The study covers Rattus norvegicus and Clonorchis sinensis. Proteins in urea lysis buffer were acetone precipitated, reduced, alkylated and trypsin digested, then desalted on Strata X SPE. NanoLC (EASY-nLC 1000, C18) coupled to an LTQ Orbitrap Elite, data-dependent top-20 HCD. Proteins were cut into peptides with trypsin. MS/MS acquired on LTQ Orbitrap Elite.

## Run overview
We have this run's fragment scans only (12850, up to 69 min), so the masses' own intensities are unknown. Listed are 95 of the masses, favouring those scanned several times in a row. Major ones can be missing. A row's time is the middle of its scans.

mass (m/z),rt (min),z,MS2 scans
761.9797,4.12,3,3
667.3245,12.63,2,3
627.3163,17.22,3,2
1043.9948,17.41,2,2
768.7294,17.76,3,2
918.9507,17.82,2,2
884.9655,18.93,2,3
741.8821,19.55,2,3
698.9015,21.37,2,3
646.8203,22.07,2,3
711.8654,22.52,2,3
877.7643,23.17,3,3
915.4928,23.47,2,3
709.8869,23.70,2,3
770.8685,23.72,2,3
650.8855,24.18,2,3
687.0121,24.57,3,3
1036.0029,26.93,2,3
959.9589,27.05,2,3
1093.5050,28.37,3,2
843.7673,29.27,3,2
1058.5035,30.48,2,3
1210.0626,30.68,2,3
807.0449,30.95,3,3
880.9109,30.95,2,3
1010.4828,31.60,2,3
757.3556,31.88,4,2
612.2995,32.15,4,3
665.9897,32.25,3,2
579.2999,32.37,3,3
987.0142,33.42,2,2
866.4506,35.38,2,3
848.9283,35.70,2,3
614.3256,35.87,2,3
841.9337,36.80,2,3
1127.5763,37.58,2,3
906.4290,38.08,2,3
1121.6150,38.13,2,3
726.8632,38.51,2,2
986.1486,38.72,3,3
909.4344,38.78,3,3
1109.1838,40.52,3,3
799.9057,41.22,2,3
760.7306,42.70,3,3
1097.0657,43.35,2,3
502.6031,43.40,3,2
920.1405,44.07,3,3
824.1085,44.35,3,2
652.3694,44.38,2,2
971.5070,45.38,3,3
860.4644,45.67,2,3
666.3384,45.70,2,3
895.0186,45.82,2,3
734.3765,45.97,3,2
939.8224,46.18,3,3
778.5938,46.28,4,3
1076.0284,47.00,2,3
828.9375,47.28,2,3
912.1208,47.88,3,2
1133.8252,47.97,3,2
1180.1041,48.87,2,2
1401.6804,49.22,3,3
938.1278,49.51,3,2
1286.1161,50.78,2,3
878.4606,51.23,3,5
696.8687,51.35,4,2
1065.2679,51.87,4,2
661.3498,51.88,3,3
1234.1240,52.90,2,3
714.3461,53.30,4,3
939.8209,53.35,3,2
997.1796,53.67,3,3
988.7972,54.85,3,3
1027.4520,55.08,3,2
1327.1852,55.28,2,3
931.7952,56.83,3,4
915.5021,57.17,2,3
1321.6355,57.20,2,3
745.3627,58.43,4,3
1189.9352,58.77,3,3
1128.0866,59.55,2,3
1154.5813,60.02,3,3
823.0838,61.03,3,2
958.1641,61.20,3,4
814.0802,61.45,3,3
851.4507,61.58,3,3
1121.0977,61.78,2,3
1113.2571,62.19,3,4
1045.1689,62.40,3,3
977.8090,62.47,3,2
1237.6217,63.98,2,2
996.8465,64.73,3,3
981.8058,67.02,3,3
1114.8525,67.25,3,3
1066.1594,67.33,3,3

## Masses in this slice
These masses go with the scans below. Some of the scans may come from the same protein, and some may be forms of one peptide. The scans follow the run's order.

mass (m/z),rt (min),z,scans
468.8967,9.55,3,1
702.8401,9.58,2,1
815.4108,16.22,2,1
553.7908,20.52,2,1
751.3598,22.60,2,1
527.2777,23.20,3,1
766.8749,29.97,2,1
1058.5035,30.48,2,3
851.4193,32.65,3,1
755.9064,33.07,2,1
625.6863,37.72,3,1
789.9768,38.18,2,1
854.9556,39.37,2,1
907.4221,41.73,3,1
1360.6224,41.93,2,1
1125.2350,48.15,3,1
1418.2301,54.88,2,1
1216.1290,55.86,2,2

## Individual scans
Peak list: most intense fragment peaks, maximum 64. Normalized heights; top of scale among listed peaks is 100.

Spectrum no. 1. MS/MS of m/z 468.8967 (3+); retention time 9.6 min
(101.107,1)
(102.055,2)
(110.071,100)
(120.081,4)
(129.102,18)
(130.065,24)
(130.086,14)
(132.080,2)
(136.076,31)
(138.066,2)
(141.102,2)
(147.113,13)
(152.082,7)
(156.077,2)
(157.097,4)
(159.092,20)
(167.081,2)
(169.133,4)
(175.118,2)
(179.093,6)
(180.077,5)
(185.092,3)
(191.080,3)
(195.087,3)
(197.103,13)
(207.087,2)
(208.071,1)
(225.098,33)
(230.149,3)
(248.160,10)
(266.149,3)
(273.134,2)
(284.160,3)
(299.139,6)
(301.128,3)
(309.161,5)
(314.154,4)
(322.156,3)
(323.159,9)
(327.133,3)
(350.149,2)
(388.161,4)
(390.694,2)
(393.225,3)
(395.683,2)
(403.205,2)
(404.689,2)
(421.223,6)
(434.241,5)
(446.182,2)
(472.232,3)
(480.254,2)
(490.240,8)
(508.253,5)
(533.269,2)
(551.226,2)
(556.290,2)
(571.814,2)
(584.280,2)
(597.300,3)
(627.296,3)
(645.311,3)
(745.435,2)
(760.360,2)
Top candidate: HSPVSHYYWTK
Estimated confidence: 0.99
Identified fragments:
101.107  imm. K
110.071  imm. H
129.102  y1-H2O
130.086  y1-NH3
136.076  imm. Y
147.113  y1
157.097  internal SP-CO
159.092  imm. W
167.081  internal SP-H2O
185.092  internal SP
197.103  a2
207.087  b2-H2O
225.098  b2
230.149  y2-H2O
248.160  y2
266.149  internal SPV-H2O
273.134  internal HY-CO
284.160  internal SPV
299.139  internal YY-CO
301.128  internal HY
314.154  b6-H2O²⁺
322.156  b3
323.159  b6²⁺
327.133  internal YY
350.149  internal YW
388.161  internal SHY
393.225  a4
395.683  b7-H2O²⁺
403.205  b4-H2O
404.689  b7²⁺
421.223  b4
434.241  y3
480.254  a5
490.240  b5-H2O
508.253  b5
533.269  y8-H2O²⁺
551.226  internal SHYY
584.280  internal PVSHY
597.300  y4
627.296  b6-H2O
645.311  b6
760.360  y5

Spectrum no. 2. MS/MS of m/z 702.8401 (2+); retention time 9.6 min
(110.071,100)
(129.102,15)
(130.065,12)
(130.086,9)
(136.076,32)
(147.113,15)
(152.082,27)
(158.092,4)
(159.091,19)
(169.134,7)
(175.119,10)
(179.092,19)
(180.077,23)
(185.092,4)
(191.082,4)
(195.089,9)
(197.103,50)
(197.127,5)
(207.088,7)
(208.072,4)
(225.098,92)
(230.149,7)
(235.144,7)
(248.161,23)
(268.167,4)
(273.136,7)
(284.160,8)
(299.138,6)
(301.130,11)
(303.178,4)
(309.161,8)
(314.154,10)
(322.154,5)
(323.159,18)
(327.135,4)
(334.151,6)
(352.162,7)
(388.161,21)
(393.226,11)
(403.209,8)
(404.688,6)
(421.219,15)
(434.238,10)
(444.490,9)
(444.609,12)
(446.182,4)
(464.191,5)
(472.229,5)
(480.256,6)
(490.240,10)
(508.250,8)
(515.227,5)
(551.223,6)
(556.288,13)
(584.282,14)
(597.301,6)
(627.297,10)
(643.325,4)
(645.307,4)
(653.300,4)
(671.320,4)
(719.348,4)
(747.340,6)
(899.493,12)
Same neutral mass as scan 1, at another charge and at about the same time. Shared peaks include that scan's b5, b6, b6²⁺, b7²⁺, y1, y2, y3 and y4.
Top candidate: HSPVSHYYWTK
Estimated confidence: 0.99
Identified fragments:
110.071  imm. H
129.102  y1-H2O
130.086  y1-NH3
136.076  imm. Y
147.113  y1
159.091  imm. W
169.134  internal PV-CO
185.092  internal SP
197.103  a2
197.127  internal PV
207.088  b2-H2O
225.098  b2
230.149  y2-H2O
248.161  y2
273.136  internal HY-CO
284.160  internal SPV
299.138  internal YY-CO
301.130  internal HY
314.154  b6-H2O²⁺
322.154  b3
323.159  b6²⁺
327.135  internal YY
388.161  internal SHY
393.226  a4
403.209  b4-H2O
404.688  b7²⁺
421.219  b4
434.238  y3
464.191  internal HYY
480.256  a5
490.240  b5-H2O
508.250  b5
551.223  internal SHYY
584.282  internal PVSHY
597.301  y4
627.297  b6-H2O
645.307  b6
747.340  internal PVSHYY

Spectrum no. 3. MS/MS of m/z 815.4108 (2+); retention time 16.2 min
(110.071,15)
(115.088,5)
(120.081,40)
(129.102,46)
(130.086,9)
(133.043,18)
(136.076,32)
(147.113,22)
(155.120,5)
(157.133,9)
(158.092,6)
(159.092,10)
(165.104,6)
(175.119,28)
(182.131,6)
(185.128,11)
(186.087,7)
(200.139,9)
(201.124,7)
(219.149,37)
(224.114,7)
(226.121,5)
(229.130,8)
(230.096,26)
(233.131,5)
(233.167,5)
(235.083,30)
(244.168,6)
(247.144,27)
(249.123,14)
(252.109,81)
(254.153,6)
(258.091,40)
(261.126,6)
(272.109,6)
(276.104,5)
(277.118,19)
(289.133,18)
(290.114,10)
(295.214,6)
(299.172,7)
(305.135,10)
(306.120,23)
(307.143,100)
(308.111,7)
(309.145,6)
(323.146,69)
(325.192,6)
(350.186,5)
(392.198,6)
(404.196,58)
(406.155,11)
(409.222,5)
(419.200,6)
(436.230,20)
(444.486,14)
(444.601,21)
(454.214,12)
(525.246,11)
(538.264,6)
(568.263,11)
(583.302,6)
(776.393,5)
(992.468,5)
Top candidate: KALGQYDESLAFC(+57.02)K
Estimated confidence: 0.99
Identified fragments:
120.081  imm. F
129.102  y1-H2O
130.086  y1-NH3
133.043  imm. C(cam)
136.076  imm. Y
147.113  y1
182.131  b2-H2O
200.139  b2
289.133  y2-H2O
290.114  y2-NH3
295.214  b3-H2O
299.172  internal LGQ
307.143  y2
454.214  y3
525.246  y4
776.393  b7
992.468  b9

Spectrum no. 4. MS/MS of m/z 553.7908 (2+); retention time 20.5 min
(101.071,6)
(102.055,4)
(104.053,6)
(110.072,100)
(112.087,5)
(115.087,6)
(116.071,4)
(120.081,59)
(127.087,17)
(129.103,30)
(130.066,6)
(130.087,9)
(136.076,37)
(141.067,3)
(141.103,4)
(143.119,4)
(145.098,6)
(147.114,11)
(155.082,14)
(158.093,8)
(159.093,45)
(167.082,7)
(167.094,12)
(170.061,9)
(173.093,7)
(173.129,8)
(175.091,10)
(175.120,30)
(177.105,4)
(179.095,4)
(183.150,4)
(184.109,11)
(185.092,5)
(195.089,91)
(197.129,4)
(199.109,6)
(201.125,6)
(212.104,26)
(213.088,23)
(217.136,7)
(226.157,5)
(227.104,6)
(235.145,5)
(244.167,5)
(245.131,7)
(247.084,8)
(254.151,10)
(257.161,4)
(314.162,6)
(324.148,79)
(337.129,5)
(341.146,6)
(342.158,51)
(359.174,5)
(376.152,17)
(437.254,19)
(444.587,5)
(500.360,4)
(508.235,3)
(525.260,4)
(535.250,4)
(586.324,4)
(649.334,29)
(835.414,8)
Top candidate: ATVWPDYVR
Estimated confidence: 0.80
Also possible: something unlisted (confidence 0.20)
Identified fragments:
112.087  imm. R-NH3
136.076  imm. Y
145.098  a2
155.082  b2-H2O
158.093  y1-NH3
159.093  imm. W
173.093  b2
175.120  y1
244.167  a3
254.151  b3-H2O
257.161  y2-NH3
376.152  internal PDY
437.254  y3
535.250  y4-NH3
649.334  y5
835.414  y6

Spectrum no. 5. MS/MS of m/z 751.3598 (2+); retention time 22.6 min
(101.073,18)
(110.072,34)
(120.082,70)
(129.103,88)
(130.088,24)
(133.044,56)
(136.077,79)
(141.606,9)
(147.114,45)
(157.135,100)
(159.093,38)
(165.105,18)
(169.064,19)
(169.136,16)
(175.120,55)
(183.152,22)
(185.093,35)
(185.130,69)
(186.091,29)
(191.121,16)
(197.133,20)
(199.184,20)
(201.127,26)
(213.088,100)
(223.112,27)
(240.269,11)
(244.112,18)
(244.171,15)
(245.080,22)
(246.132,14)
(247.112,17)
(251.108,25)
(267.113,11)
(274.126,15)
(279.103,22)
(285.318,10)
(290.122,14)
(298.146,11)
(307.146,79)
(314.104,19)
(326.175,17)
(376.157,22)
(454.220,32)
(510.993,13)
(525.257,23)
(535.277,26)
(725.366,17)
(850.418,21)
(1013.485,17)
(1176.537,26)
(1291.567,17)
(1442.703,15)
Against scan 3, this peptide measures about 128.10 Da lighter. Shared peaks include that scan's y1, y2, y3 and y4.
Top candidate: ALGQYDESLAFC(+57.02)K
Estimated confidence: 0.99
Identified fragments:
101.073  imm. Q
120.082  imm. F
129.103  y1-H2O
130.088  y1-NH3
133.044  imm. C(cam)
136.077  imm. Y
147.114  y1
157.135  a2
185.130  b2
290.122  y2-NH3
307.146  y2
454.220  y3
525.257  y4
725.366  y6

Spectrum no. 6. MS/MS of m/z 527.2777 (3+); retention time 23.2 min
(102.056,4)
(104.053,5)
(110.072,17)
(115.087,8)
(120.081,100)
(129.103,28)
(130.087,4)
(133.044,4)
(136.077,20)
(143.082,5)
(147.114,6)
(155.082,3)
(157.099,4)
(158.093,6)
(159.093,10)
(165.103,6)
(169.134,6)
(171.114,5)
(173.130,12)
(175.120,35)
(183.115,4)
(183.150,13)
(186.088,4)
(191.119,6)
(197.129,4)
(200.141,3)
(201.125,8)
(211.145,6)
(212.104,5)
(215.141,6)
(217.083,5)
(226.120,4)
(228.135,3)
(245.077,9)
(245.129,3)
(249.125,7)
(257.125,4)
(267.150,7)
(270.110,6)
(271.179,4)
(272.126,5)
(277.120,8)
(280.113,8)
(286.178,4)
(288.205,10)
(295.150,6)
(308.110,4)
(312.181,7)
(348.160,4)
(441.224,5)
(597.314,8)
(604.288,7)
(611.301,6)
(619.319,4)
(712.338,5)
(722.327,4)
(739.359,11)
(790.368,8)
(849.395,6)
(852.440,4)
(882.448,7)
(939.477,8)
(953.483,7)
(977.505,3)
Top candidate: IGVDELAGLDGVHER
Estimated confidence: 0.98
Identified fragments:
102.056  imm. E
110.072  imm. H
158.093  y1-NH3
171.114  b2
175.120  y1
348.160  y6-NH3²⁺
441.224  y3
597.314  y5
712.338  y6
882.448  y8
953.483  y9

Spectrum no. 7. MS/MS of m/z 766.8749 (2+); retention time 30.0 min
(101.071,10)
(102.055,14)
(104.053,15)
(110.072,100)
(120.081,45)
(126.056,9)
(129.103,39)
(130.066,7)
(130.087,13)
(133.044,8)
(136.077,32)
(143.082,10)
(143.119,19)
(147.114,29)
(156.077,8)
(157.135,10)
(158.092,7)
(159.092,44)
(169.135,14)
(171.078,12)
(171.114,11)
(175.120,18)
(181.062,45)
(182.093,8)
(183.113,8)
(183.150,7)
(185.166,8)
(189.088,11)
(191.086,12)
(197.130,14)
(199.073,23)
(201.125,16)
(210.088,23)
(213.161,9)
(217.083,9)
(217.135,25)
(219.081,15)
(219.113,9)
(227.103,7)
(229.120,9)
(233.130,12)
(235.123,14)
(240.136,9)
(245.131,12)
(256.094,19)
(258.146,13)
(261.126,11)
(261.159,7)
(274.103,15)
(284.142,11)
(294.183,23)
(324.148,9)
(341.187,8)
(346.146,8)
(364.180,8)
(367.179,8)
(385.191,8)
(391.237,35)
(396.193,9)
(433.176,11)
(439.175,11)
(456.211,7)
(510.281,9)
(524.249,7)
Top candidate: ESGLSMVDWHPFK
Estimated confidence: 0.45
Also possible: something unlisted (confidence 0.55)
Identified fragments:
102.055  a1
104.053  imm. M
110.072  imm. H
120.081  imm. F
129.103  y1-H2O
130.087  y1-NH3
147.114  y1
159.092  imm. W
189.088  a2
199.073  b2-H2O
217.083  b2
240.136  internal SGL-H2O
256.094  b3-H2O
258.146  internal SGL
274.103  b3
294.183  y2
346.146  internal MVD
391.237  y3
433.176  internal SMVD
439.175  internal DWH
456.211  b5-H2O
510.281  y4-H2O

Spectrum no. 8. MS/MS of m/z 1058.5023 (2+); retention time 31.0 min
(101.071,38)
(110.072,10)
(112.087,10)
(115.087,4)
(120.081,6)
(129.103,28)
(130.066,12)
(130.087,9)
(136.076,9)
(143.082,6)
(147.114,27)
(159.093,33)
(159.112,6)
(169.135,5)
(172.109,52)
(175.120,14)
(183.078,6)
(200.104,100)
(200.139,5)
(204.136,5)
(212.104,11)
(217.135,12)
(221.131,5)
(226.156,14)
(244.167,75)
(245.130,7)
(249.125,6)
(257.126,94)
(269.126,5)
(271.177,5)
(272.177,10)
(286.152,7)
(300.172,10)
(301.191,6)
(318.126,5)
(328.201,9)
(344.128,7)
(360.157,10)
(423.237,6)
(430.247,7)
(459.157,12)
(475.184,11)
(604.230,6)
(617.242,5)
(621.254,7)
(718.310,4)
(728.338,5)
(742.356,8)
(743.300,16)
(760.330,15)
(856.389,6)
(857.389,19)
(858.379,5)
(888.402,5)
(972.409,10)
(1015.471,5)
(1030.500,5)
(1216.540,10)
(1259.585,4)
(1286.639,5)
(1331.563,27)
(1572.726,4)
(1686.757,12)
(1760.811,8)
Top candidate: unassigned

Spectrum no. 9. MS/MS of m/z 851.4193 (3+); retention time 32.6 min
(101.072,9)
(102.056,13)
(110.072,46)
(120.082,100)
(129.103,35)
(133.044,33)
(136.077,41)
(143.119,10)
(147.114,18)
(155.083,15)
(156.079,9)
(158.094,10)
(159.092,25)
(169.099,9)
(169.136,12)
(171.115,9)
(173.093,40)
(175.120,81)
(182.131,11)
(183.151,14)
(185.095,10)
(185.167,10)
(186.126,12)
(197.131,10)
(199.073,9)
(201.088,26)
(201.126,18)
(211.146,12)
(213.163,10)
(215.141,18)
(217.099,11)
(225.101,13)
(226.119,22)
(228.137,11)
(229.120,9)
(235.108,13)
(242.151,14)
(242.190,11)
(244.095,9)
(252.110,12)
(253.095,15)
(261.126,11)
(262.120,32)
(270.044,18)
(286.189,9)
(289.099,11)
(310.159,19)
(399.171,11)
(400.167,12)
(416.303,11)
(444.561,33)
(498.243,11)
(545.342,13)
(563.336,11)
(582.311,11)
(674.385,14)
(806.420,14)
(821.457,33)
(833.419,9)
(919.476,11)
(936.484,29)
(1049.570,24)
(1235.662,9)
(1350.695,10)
Top candidate: EAFNVFDHNQDSVIDFEEIKR
Estimated confidence: 0.99
Identified fragments:
101.072  imm. Q
102.056  a1
110.072  imm. H
120.082  imm. F
158.094  y1-NH3
173.093  a2
175.120  y1
201.088  b2
286.189  y2-NH3
416.303  y3
545.342  y4
674.385  y5
821.457  y6
936.484  y7
1049.570  y8
1235.662  y10
1350.695  y11

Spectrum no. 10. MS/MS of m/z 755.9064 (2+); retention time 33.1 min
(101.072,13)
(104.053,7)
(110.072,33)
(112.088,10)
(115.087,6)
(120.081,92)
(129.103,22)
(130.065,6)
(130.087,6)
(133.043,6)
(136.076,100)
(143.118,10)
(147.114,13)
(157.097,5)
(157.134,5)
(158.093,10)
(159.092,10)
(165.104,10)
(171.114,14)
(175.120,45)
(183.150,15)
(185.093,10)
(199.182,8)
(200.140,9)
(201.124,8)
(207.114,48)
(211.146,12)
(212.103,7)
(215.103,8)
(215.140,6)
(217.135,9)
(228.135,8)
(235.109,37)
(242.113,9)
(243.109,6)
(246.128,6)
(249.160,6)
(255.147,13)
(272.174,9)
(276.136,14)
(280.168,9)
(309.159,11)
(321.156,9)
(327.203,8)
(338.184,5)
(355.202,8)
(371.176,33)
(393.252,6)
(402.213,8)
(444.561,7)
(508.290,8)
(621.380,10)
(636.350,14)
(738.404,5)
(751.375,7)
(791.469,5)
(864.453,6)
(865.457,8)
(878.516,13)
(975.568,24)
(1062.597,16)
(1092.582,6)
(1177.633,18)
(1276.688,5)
Top candidate: YAVDSPSGILGLYR
Estimated confidence: 0.99
Identified fragments:
112.088  imm. R-NH3
136.076  imm. Y
158.093  y1-NH3
175.120  y1
207.114  a2
235.109  b2
242.113  internal PSG
321.156  y2-NH3
338.184  y2
355.202  internal PSGI
508.290  y4
621.380  y5
878.516  y8
975.568  y9
1062.597  y10
1177.633  y11
1276.688  y12

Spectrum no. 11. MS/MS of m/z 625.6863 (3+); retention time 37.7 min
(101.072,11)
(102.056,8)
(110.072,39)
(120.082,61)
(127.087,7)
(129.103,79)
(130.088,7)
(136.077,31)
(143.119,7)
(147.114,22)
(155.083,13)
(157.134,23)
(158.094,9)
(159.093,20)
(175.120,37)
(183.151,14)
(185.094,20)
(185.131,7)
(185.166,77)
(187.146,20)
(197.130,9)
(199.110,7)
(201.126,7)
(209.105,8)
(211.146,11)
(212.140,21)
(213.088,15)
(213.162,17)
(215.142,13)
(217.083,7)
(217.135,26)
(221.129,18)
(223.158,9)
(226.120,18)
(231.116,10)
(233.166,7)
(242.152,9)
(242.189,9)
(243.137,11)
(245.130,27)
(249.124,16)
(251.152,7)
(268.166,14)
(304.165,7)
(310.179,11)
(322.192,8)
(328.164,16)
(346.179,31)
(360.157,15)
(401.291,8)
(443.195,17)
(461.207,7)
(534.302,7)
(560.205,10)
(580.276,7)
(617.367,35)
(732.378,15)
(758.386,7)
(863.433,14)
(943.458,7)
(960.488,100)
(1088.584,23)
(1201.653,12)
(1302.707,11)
Top candidate: VIDPFTIKPMDSELLR selected as M+1
Estimated confidence: 0.90
Identified fragments:
102.056  imm. E
120.082  imm. F
158.094  y1-NH3
175.120  y1
185.166  a2
213.162  b2
310.179  b3-H2O
346.179  internal PFT
360.157  internal DPF
401.291  y3
461.207  internal DPFT
560.205  internal PMDSE
617.367  y5
863.433  y7
943.458  y8-NH3
960.488  y8
1088.584  y9
1201.653  y10
1302.707  y11

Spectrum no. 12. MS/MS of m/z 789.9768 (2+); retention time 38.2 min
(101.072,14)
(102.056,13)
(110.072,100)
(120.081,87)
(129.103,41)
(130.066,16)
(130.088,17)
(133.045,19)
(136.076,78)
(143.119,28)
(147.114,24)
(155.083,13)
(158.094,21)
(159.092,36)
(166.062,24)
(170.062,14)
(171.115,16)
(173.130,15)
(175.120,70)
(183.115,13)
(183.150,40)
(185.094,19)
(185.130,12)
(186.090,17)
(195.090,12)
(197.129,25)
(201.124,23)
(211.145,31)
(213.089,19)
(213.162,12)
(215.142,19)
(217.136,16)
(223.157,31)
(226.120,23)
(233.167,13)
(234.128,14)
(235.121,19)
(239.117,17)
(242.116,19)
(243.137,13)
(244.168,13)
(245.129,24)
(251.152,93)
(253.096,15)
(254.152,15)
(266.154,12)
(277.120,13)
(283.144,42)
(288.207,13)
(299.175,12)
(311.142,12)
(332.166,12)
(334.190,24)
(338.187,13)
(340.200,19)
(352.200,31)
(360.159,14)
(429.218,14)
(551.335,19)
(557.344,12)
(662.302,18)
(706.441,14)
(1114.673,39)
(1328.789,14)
Top candidate: LHTLPFSLLPVVSR
Estimated confidence: 0.70
Also possible: something unlisted (confidence 0.30)
Identified fragments:
110.072  imm. H
120.081  imm. F
158.094  y1-NH3
175.120  y1
223.157  a2
245.129  y2-NH3
251.152  b2
334.190  b3-H2O
352.200  b3
551.335  b10-H2O²⁺
557.344  y5
1114.673  y10

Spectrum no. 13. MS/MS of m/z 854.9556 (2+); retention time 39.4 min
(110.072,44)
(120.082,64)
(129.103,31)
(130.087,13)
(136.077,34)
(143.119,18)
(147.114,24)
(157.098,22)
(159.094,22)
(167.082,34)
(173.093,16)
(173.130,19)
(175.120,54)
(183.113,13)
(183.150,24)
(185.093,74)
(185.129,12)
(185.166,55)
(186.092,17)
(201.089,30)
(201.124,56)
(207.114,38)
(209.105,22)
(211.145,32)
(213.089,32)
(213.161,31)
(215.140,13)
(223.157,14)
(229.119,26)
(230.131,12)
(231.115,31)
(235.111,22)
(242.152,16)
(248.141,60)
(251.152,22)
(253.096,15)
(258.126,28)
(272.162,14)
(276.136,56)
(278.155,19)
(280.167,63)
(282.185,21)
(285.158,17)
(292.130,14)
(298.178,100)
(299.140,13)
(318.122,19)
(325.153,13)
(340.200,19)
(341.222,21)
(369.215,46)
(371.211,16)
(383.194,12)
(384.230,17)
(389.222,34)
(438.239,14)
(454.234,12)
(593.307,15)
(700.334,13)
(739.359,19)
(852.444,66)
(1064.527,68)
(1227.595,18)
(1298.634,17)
Top candidate: IPSLAYPDIGAYIC(+57.02)R
Estimated confidence: 0.99
Identified fragments:
136.077  imm. Y
175.120  y1
183.150  a2
211.145  b2
242.152  internal IGA
272.162  internal SLA
280.167  b3-H2O
292.130  internal GAY
298.178  b3
318.122  y2-NH3
369.215  internal PSLA
383.194  internal PDIG
454.234  internal PDIGA
739.359  y6
852.444  y7
1064.527  y9
1227.595  y10
1298.634  y11

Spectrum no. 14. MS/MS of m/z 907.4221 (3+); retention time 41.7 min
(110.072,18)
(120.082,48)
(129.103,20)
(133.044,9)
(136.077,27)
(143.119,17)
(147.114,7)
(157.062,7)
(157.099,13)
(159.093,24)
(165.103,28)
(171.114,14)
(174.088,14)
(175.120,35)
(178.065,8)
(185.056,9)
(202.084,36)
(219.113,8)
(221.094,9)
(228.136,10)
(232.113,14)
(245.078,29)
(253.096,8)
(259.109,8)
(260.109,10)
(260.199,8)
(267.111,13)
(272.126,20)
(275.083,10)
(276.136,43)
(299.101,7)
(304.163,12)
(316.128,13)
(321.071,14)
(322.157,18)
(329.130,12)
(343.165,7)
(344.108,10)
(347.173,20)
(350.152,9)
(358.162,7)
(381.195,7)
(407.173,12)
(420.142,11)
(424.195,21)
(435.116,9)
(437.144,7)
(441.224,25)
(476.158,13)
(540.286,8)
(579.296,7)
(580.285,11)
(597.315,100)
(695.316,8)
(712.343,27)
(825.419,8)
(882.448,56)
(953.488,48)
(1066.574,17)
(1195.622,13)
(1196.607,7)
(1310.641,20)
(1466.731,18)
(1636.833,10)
Relative to scan 6, the neutral mass is about 1140.43 Da heavier. Shared peaks include that scan's y1, y3, y5, y6, y8 and y9.
Top candidate: NSNC(+57.02)C(+57.02)VWYGIGVDELAGLDGVHER
Estimated confidence: 0.99
Identified fragments:
110.072  imm. H
129.103  internal GV-CO
133.044  imm. C(cam)
136.077  imm. Y
143.119  internal GI-CO
157.099  internal GV
159.093  imm. W
171.114  internal GI
174.088  a2
175.120  y1
185.056  b2-NH3
202.084  b2
221.094  internal YG
228.136  internal GIG
232.113  internal C(+57.02)V-CO
245.078  internal DE
260.109  internal C(+57.02)V
267.111  internal HE
272.126  internal GVD
275.083  internal NC(+57.02)
299.101  b3-NH3
304.163  y2
316.128  b3
321.071  internal C(+57.02)C(+57.02)
322.157  internal WY-CO
343.165  internal GLDG
350.152  internal WY
358.162  internal DEL
407.173  internal WYG
420.142  internal C(+57.02)C(+57.02)V
424.195  y3-NH3
435.116  internal NC(+57.02)C(+57.02)
441.224  y3
476.158  b4
540.286  y4
580.285  y5-NH3
597.315  y5
695.316  y6-NH3
712.343  y6
825.419  y7
882.448  y8
953.488  y9
1066.574  y10
1195.622  y11
1310.641  y12
1466.731  y14
1636.833  y16

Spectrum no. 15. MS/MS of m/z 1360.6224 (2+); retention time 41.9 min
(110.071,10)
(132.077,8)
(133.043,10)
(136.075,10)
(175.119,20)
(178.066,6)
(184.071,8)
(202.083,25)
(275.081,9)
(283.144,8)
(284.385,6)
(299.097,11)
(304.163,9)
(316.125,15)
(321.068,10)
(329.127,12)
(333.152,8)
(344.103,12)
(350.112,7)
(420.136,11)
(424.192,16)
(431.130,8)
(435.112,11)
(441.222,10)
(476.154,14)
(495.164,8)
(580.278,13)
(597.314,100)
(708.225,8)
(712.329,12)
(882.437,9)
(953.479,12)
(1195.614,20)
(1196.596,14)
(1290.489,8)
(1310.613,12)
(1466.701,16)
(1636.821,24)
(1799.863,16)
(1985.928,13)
Same neutral mass as scan 14, at another charge and at about the same time. The peaks in common include scan 14's y5, y6, y8, y9, y11, y12, y14 and y16.
Top candidate: NSNC(+57.02)C(+57.02)VWYGIGVDELAGLDGVHER
Estimated confidence: 0.99
Identified fragments:
110.071  imm. H
133.043  imm. C(cam)
136.075  imm. Y
175.119  y1
184.071  b2-H2O
202.083  b2
275.081  internal NC(+57.02)
299.097  b3-NH3
304.163  y2
316.125  b3
321.068  internal C(+57.02)C(+57.02)
420.136  internal C(+57.02)C(+57.02)V
424.192  y3-NH3
435.112  internal NC(+57.02)C(+57.02)
441.222  y3
476.154  b4
580.278  y5-NH3
597.314  y5
712.329  y6
882.437  y8
953.479  y9
1195.614  y11
1310.613  y12
1466.701  y14
1636.821  y16
1799.863  y17

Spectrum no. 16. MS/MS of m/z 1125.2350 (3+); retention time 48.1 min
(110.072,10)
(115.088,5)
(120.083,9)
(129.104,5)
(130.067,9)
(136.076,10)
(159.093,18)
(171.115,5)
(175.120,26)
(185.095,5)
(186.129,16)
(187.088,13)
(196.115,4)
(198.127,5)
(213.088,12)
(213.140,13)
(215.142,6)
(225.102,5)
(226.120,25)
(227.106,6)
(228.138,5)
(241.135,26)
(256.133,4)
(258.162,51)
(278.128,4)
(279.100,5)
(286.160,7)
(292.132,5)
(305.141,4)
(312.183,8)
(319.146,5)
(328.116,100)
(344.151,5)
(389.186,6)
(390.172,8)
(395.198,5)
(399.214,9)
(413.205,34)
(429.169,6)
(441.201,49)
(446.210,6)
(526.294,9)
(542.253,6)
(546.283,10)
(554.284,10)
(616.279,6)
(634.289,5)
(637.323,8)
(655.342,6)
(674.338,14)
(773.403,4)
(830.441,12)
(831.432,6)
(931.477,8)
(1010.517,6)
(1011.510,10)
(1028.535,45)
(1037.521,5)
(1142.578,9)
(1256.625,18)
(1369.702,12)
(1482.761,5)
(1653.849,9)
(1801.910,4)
Top candidate: WVPDDLITPQYGSTFGNLLNNPTGVQFSHR
Estimated confidence: 0.99
Identified fragments:
110.072  imm. H
120.083  imm. F
136.076  imm. Y
159.093  imm. W
175.120  y1
185.095  internal PD-CO
198.127  internal PQ-CO
213.088  internal PD
215.142  internal IT
226.120  internal PQ
228.138  internal NL
256.133  internal PTG
258.162  a2
286.160  b2
292.132  internal QY
312.183  y2
328.116  internal PDD
389.186  internal PQY
399.214  y3
441.201  internal PDDL
446.210  internal PQYG
546.283  y4
554.284  internal PDDLI
634.289  internal PQYGST
674.338  y5
773.403  y6
830.441  y7
931.477  y8
1010.517  y9-H2O
1011.510  y9-NH3
1028.535  y9
1037.521  b9
1142.578  y10
1256.625  y11
1369.702  y12
1482.761  y13
1653.849  y15

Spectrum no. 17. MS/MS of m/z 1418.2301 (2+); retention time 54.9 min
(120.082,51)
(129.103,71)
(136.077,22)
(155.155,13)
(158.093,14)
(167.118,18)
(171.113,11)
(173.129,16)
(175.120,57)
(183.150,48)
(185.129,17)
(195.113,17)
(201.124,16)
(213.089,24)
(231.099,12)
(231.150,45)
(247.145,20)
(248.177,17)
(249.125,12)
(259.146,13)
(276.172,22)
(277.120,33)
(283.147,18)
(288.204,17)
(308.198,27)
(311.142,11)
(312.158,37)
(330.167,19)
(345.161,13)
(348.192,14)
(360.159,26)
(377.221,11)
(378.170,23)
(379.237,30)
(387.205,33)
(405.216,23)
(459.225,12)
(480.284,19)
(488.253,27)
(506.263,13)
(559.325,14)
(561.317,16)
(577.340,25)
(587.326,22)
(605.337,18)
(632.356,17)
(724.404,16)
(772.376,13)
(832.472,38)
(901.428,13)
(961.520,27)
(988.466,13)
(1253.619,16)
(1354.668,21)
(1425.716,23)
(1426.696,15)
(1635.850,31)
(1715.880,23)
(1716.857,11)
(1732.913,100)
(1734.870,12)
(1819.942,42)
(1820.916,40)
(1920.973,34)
Top candidate: KFETVFYTSPPIATYEESLAC(+57.02)LLR
Estimated confidence: 0.99
Identified fragments:
120.082  imm. F
136.077  imm. Y
158.093  y1-NH3
167.118  internal PP-CO
173.129  internal TV-CO
175.120  y1
185.129  internal IA
195.113  internal PP
201.124  internal TV
213.089  internal ET-H2O
231.099  internal ET
247.145  internal VF
248.177  a2
249.125  internal FE-CO
259.146  b2-NH3
276.172  b2
277.120  internal FE
283.147  internal FY-CO
288.204  y2
308.198  internal PPI
311.142  internal FY
312.158  internal ETV-H2O
330.167  internal ETV
345.161  internal LAC(+57.02)
348.192  internal TVF
360.159  internal FET-H2O
377.221  a3
378.170  internal FET
379.237  internal PPIA
387.205  b3-H2O
405.216  b3
480.284  internal PPIAT
488.253  b4-H2O
506.263  b4
561.317  y4
577.340  a5
587.326  b5-H2O
605.337  b5
632.356  y5
832.472  y7
961.520  y8
1253.619  y10
1354.668  y11
1425.716  y12
1635.850  y14
1715.880  y15-NH3
1732.913  y15
1819.942  y16
1920.973  y17

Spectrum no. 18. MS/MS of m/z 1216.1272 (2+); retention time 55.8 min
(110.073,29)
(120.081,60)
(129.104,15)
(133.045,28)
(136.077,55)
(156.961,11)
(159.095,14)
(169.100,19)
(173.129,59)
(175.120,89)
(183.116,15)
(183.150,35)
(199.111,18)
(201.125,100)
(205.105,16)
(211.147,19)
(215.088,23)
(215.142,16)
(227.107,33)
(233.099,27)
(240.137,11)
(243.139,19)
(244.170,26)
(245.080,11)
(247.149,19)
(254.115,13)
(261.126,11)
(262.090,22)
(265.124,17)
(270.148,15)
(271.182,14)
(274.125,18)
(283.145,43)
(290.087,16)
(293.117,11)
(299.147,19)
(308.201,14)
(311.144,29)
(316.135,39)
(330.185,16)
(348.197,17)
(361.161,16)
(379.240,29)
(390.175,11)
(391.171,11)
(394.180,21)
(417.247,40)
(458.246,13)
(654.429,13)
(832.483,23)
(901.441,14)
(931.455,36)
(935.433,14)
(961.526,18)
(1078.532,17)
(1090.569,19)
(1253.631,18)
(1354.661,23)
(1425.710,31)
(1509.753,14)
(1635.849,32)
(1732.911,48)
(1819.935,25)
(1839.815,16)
Compared with scan 17, the neutral mass is about 404.21 Da lighter. Recurring here: scan 17's y7, y8, y10, y11, y12, y14, y15 and y16. Moved by the same mass: scan 17's b5 to 201.125 (b2 here).
Top candidate: TVFYTSPPIATYEESLAC(+57.02)LLR
Estimated confidence: 0.99
Identified fragments:
120.081  imm. F
133.045  imm. C(cam)
136.077  imm. Y
173.129  a2
175.120  y1
183.116  b2-H2O
183.150  internal PI-CO
201.125  b2
211.147  internal PI
271.182  y2-NH3
274.125  internal C(+57.02)L
283.145  internal FY-CO
293.117  internal YE
308.201  internal PPI
311.144  internal FY
330.185  b3-H2O
348.197  b3
379.240  internal PPIA
458.246  internal LAC(+57.02)L
832.483  y7
961.526  y8
1090.569  y9
1253.631  y10
1354.661  y11
1425.710  y12
1635.849  y14
1732.911  y15
1819.935  y16

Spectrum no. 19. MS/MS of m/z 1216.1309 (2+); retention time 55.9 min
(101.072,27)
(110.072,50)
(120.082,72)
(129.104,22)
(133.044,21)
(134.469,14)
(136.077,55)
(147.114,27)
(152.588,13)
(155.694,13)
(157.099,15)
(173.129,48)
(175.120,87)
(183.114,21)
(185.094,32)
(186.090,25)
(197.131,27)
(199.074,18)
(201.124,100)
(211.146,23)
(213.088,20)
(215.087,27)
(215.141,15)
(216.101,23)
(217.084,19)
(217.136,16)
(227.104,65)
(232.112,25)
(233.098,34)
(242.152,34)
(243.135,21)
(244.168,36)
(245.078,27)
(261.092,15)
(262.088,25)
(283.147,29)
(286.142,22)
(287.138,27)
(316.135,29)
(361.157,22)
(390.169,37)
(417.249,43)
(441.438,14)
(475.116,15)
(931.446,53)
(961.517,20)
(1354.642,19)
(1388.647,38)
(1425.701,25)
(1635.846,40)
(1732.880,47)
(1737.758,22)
The same precursor as scan 18 and at about the same time. The peaks in common include that scan's b2, y1, y8, y12, y14 and y15.
Top candidate: TVFYTSPPIATYEESLAC(+57.02)LLR
Estimated confidence: 0.85
Also possible: something unlisted (confidence 0.15)
Identified fragments:
120.082  imm. F
133.044  imm. C(cam)
136.077  imm. Y
173.129  a2
175.120  y1
183.114  b2-H2O
201.124  b2
286.142  internal TSP
961.517  y8
1425.701  y12
1635.846  y14
1732.880  y15

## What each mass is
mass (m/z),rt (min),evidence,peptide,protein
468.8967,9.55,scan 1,HSPVSHYYWTK,Regulator of microtubule dynamics protein 1 (A0A8T1MPV4)
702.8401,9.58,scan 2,HSPVSHYYWTK,Regulator of microtubule dynamics protein 1 (A0A8T1MPV4)
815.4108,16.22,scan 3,KALGQYDESLAFC(+57.02)K,Regulator of microtubule dynamics protein 1 (A0A8T1MPV4)
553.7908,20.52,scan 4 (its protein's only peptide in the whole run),ATVWPDYVR (uncertain),"Growth hormone-inducible transmembrane protein (A0A3R7DHJ7), if the peptide is right (rests on one peptide)"
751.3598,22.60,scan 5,ALGQYDESLAFC(+57.02)K,Regulator of microtubule dynamics protein 1 (A0A8T1MPV4)
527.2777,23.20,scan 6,IGVDELAGLDGVHER,Regulator of microtubule dynamics protein 1 (A0A8T1MPV4)
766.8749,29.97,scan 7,ESGLSMVDWHPFK (only a guess),"Cytochrome c oxidase assembly protein cox15 (A0A8T1M556), if the peptide is right"
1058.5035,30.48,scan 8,unknown,-
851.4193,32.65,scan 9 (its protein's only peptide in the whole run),EAFNVFDHNQDSVIDFEEIKR,Calmodulin (A0A8T1LXW7) (rests on one peptide)
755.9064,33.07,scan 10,YAVDSPSGILGLYR,Solute carrier 25 member 46 (A0A8T1M5N4)
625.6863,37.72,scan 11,VIDPFTIKPMDSELLR selected as M+1,transketolase (A0A8T1MM34)
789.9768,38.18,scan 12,LHTLPFSLLPVVSR (uncertain),"Solute carrier 25 member 46 (A0A8T1M5N4), if the peptide is right"
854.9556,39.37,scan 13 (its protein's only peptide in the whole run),IPSLAYPDIGAYIC(+57.02)R,Basement membrane-specific heparan sulfate proteoglycan core protein (G7YR25) (rests on one peptide)
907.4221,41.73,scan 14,NSNC(+57.02)C(+57.02)VWYGIGVDELAGLDGVHER,Regulator of microtubule dynamics protein 1 (A0A8T1MPV4)
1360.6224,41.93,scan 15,NSNC(+57.02)C(+57.02)VWYGIGVDELAGLDGVHER,Regulator of microtubule dynamics protein 1 (A0A8T1MPV4)
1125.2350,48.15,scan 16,WVPDDLITPQYGSTFGNLLNNPTGVQFSHR,Cytochrome c oxidase assembly protein cox15 (A0A8T1M556)
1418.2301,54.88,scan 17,KFETVFYTSPPIATYEESLAC(+57.02)LLR,Regulator of microtubule dynamics protein 1 (A0A8T1MPV4)
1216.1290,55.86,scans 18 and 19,TVFYTSPPIATYEESLAC(+57.02)LLR,Regulator of microtubule dynamics protein 1 (A0A8T1MPV4)

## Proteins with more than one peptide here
- Scans 1, 2, 3, 5, 6, 14, 15, 17, 18 and 19: 7 peptides of Regulator of microtubule dynamics protein 1 (CSKR_105347, A0A8T1MPV4). These scans cover residues 81-104, 107-117, 148-171 and 192-205 of its 231 residues.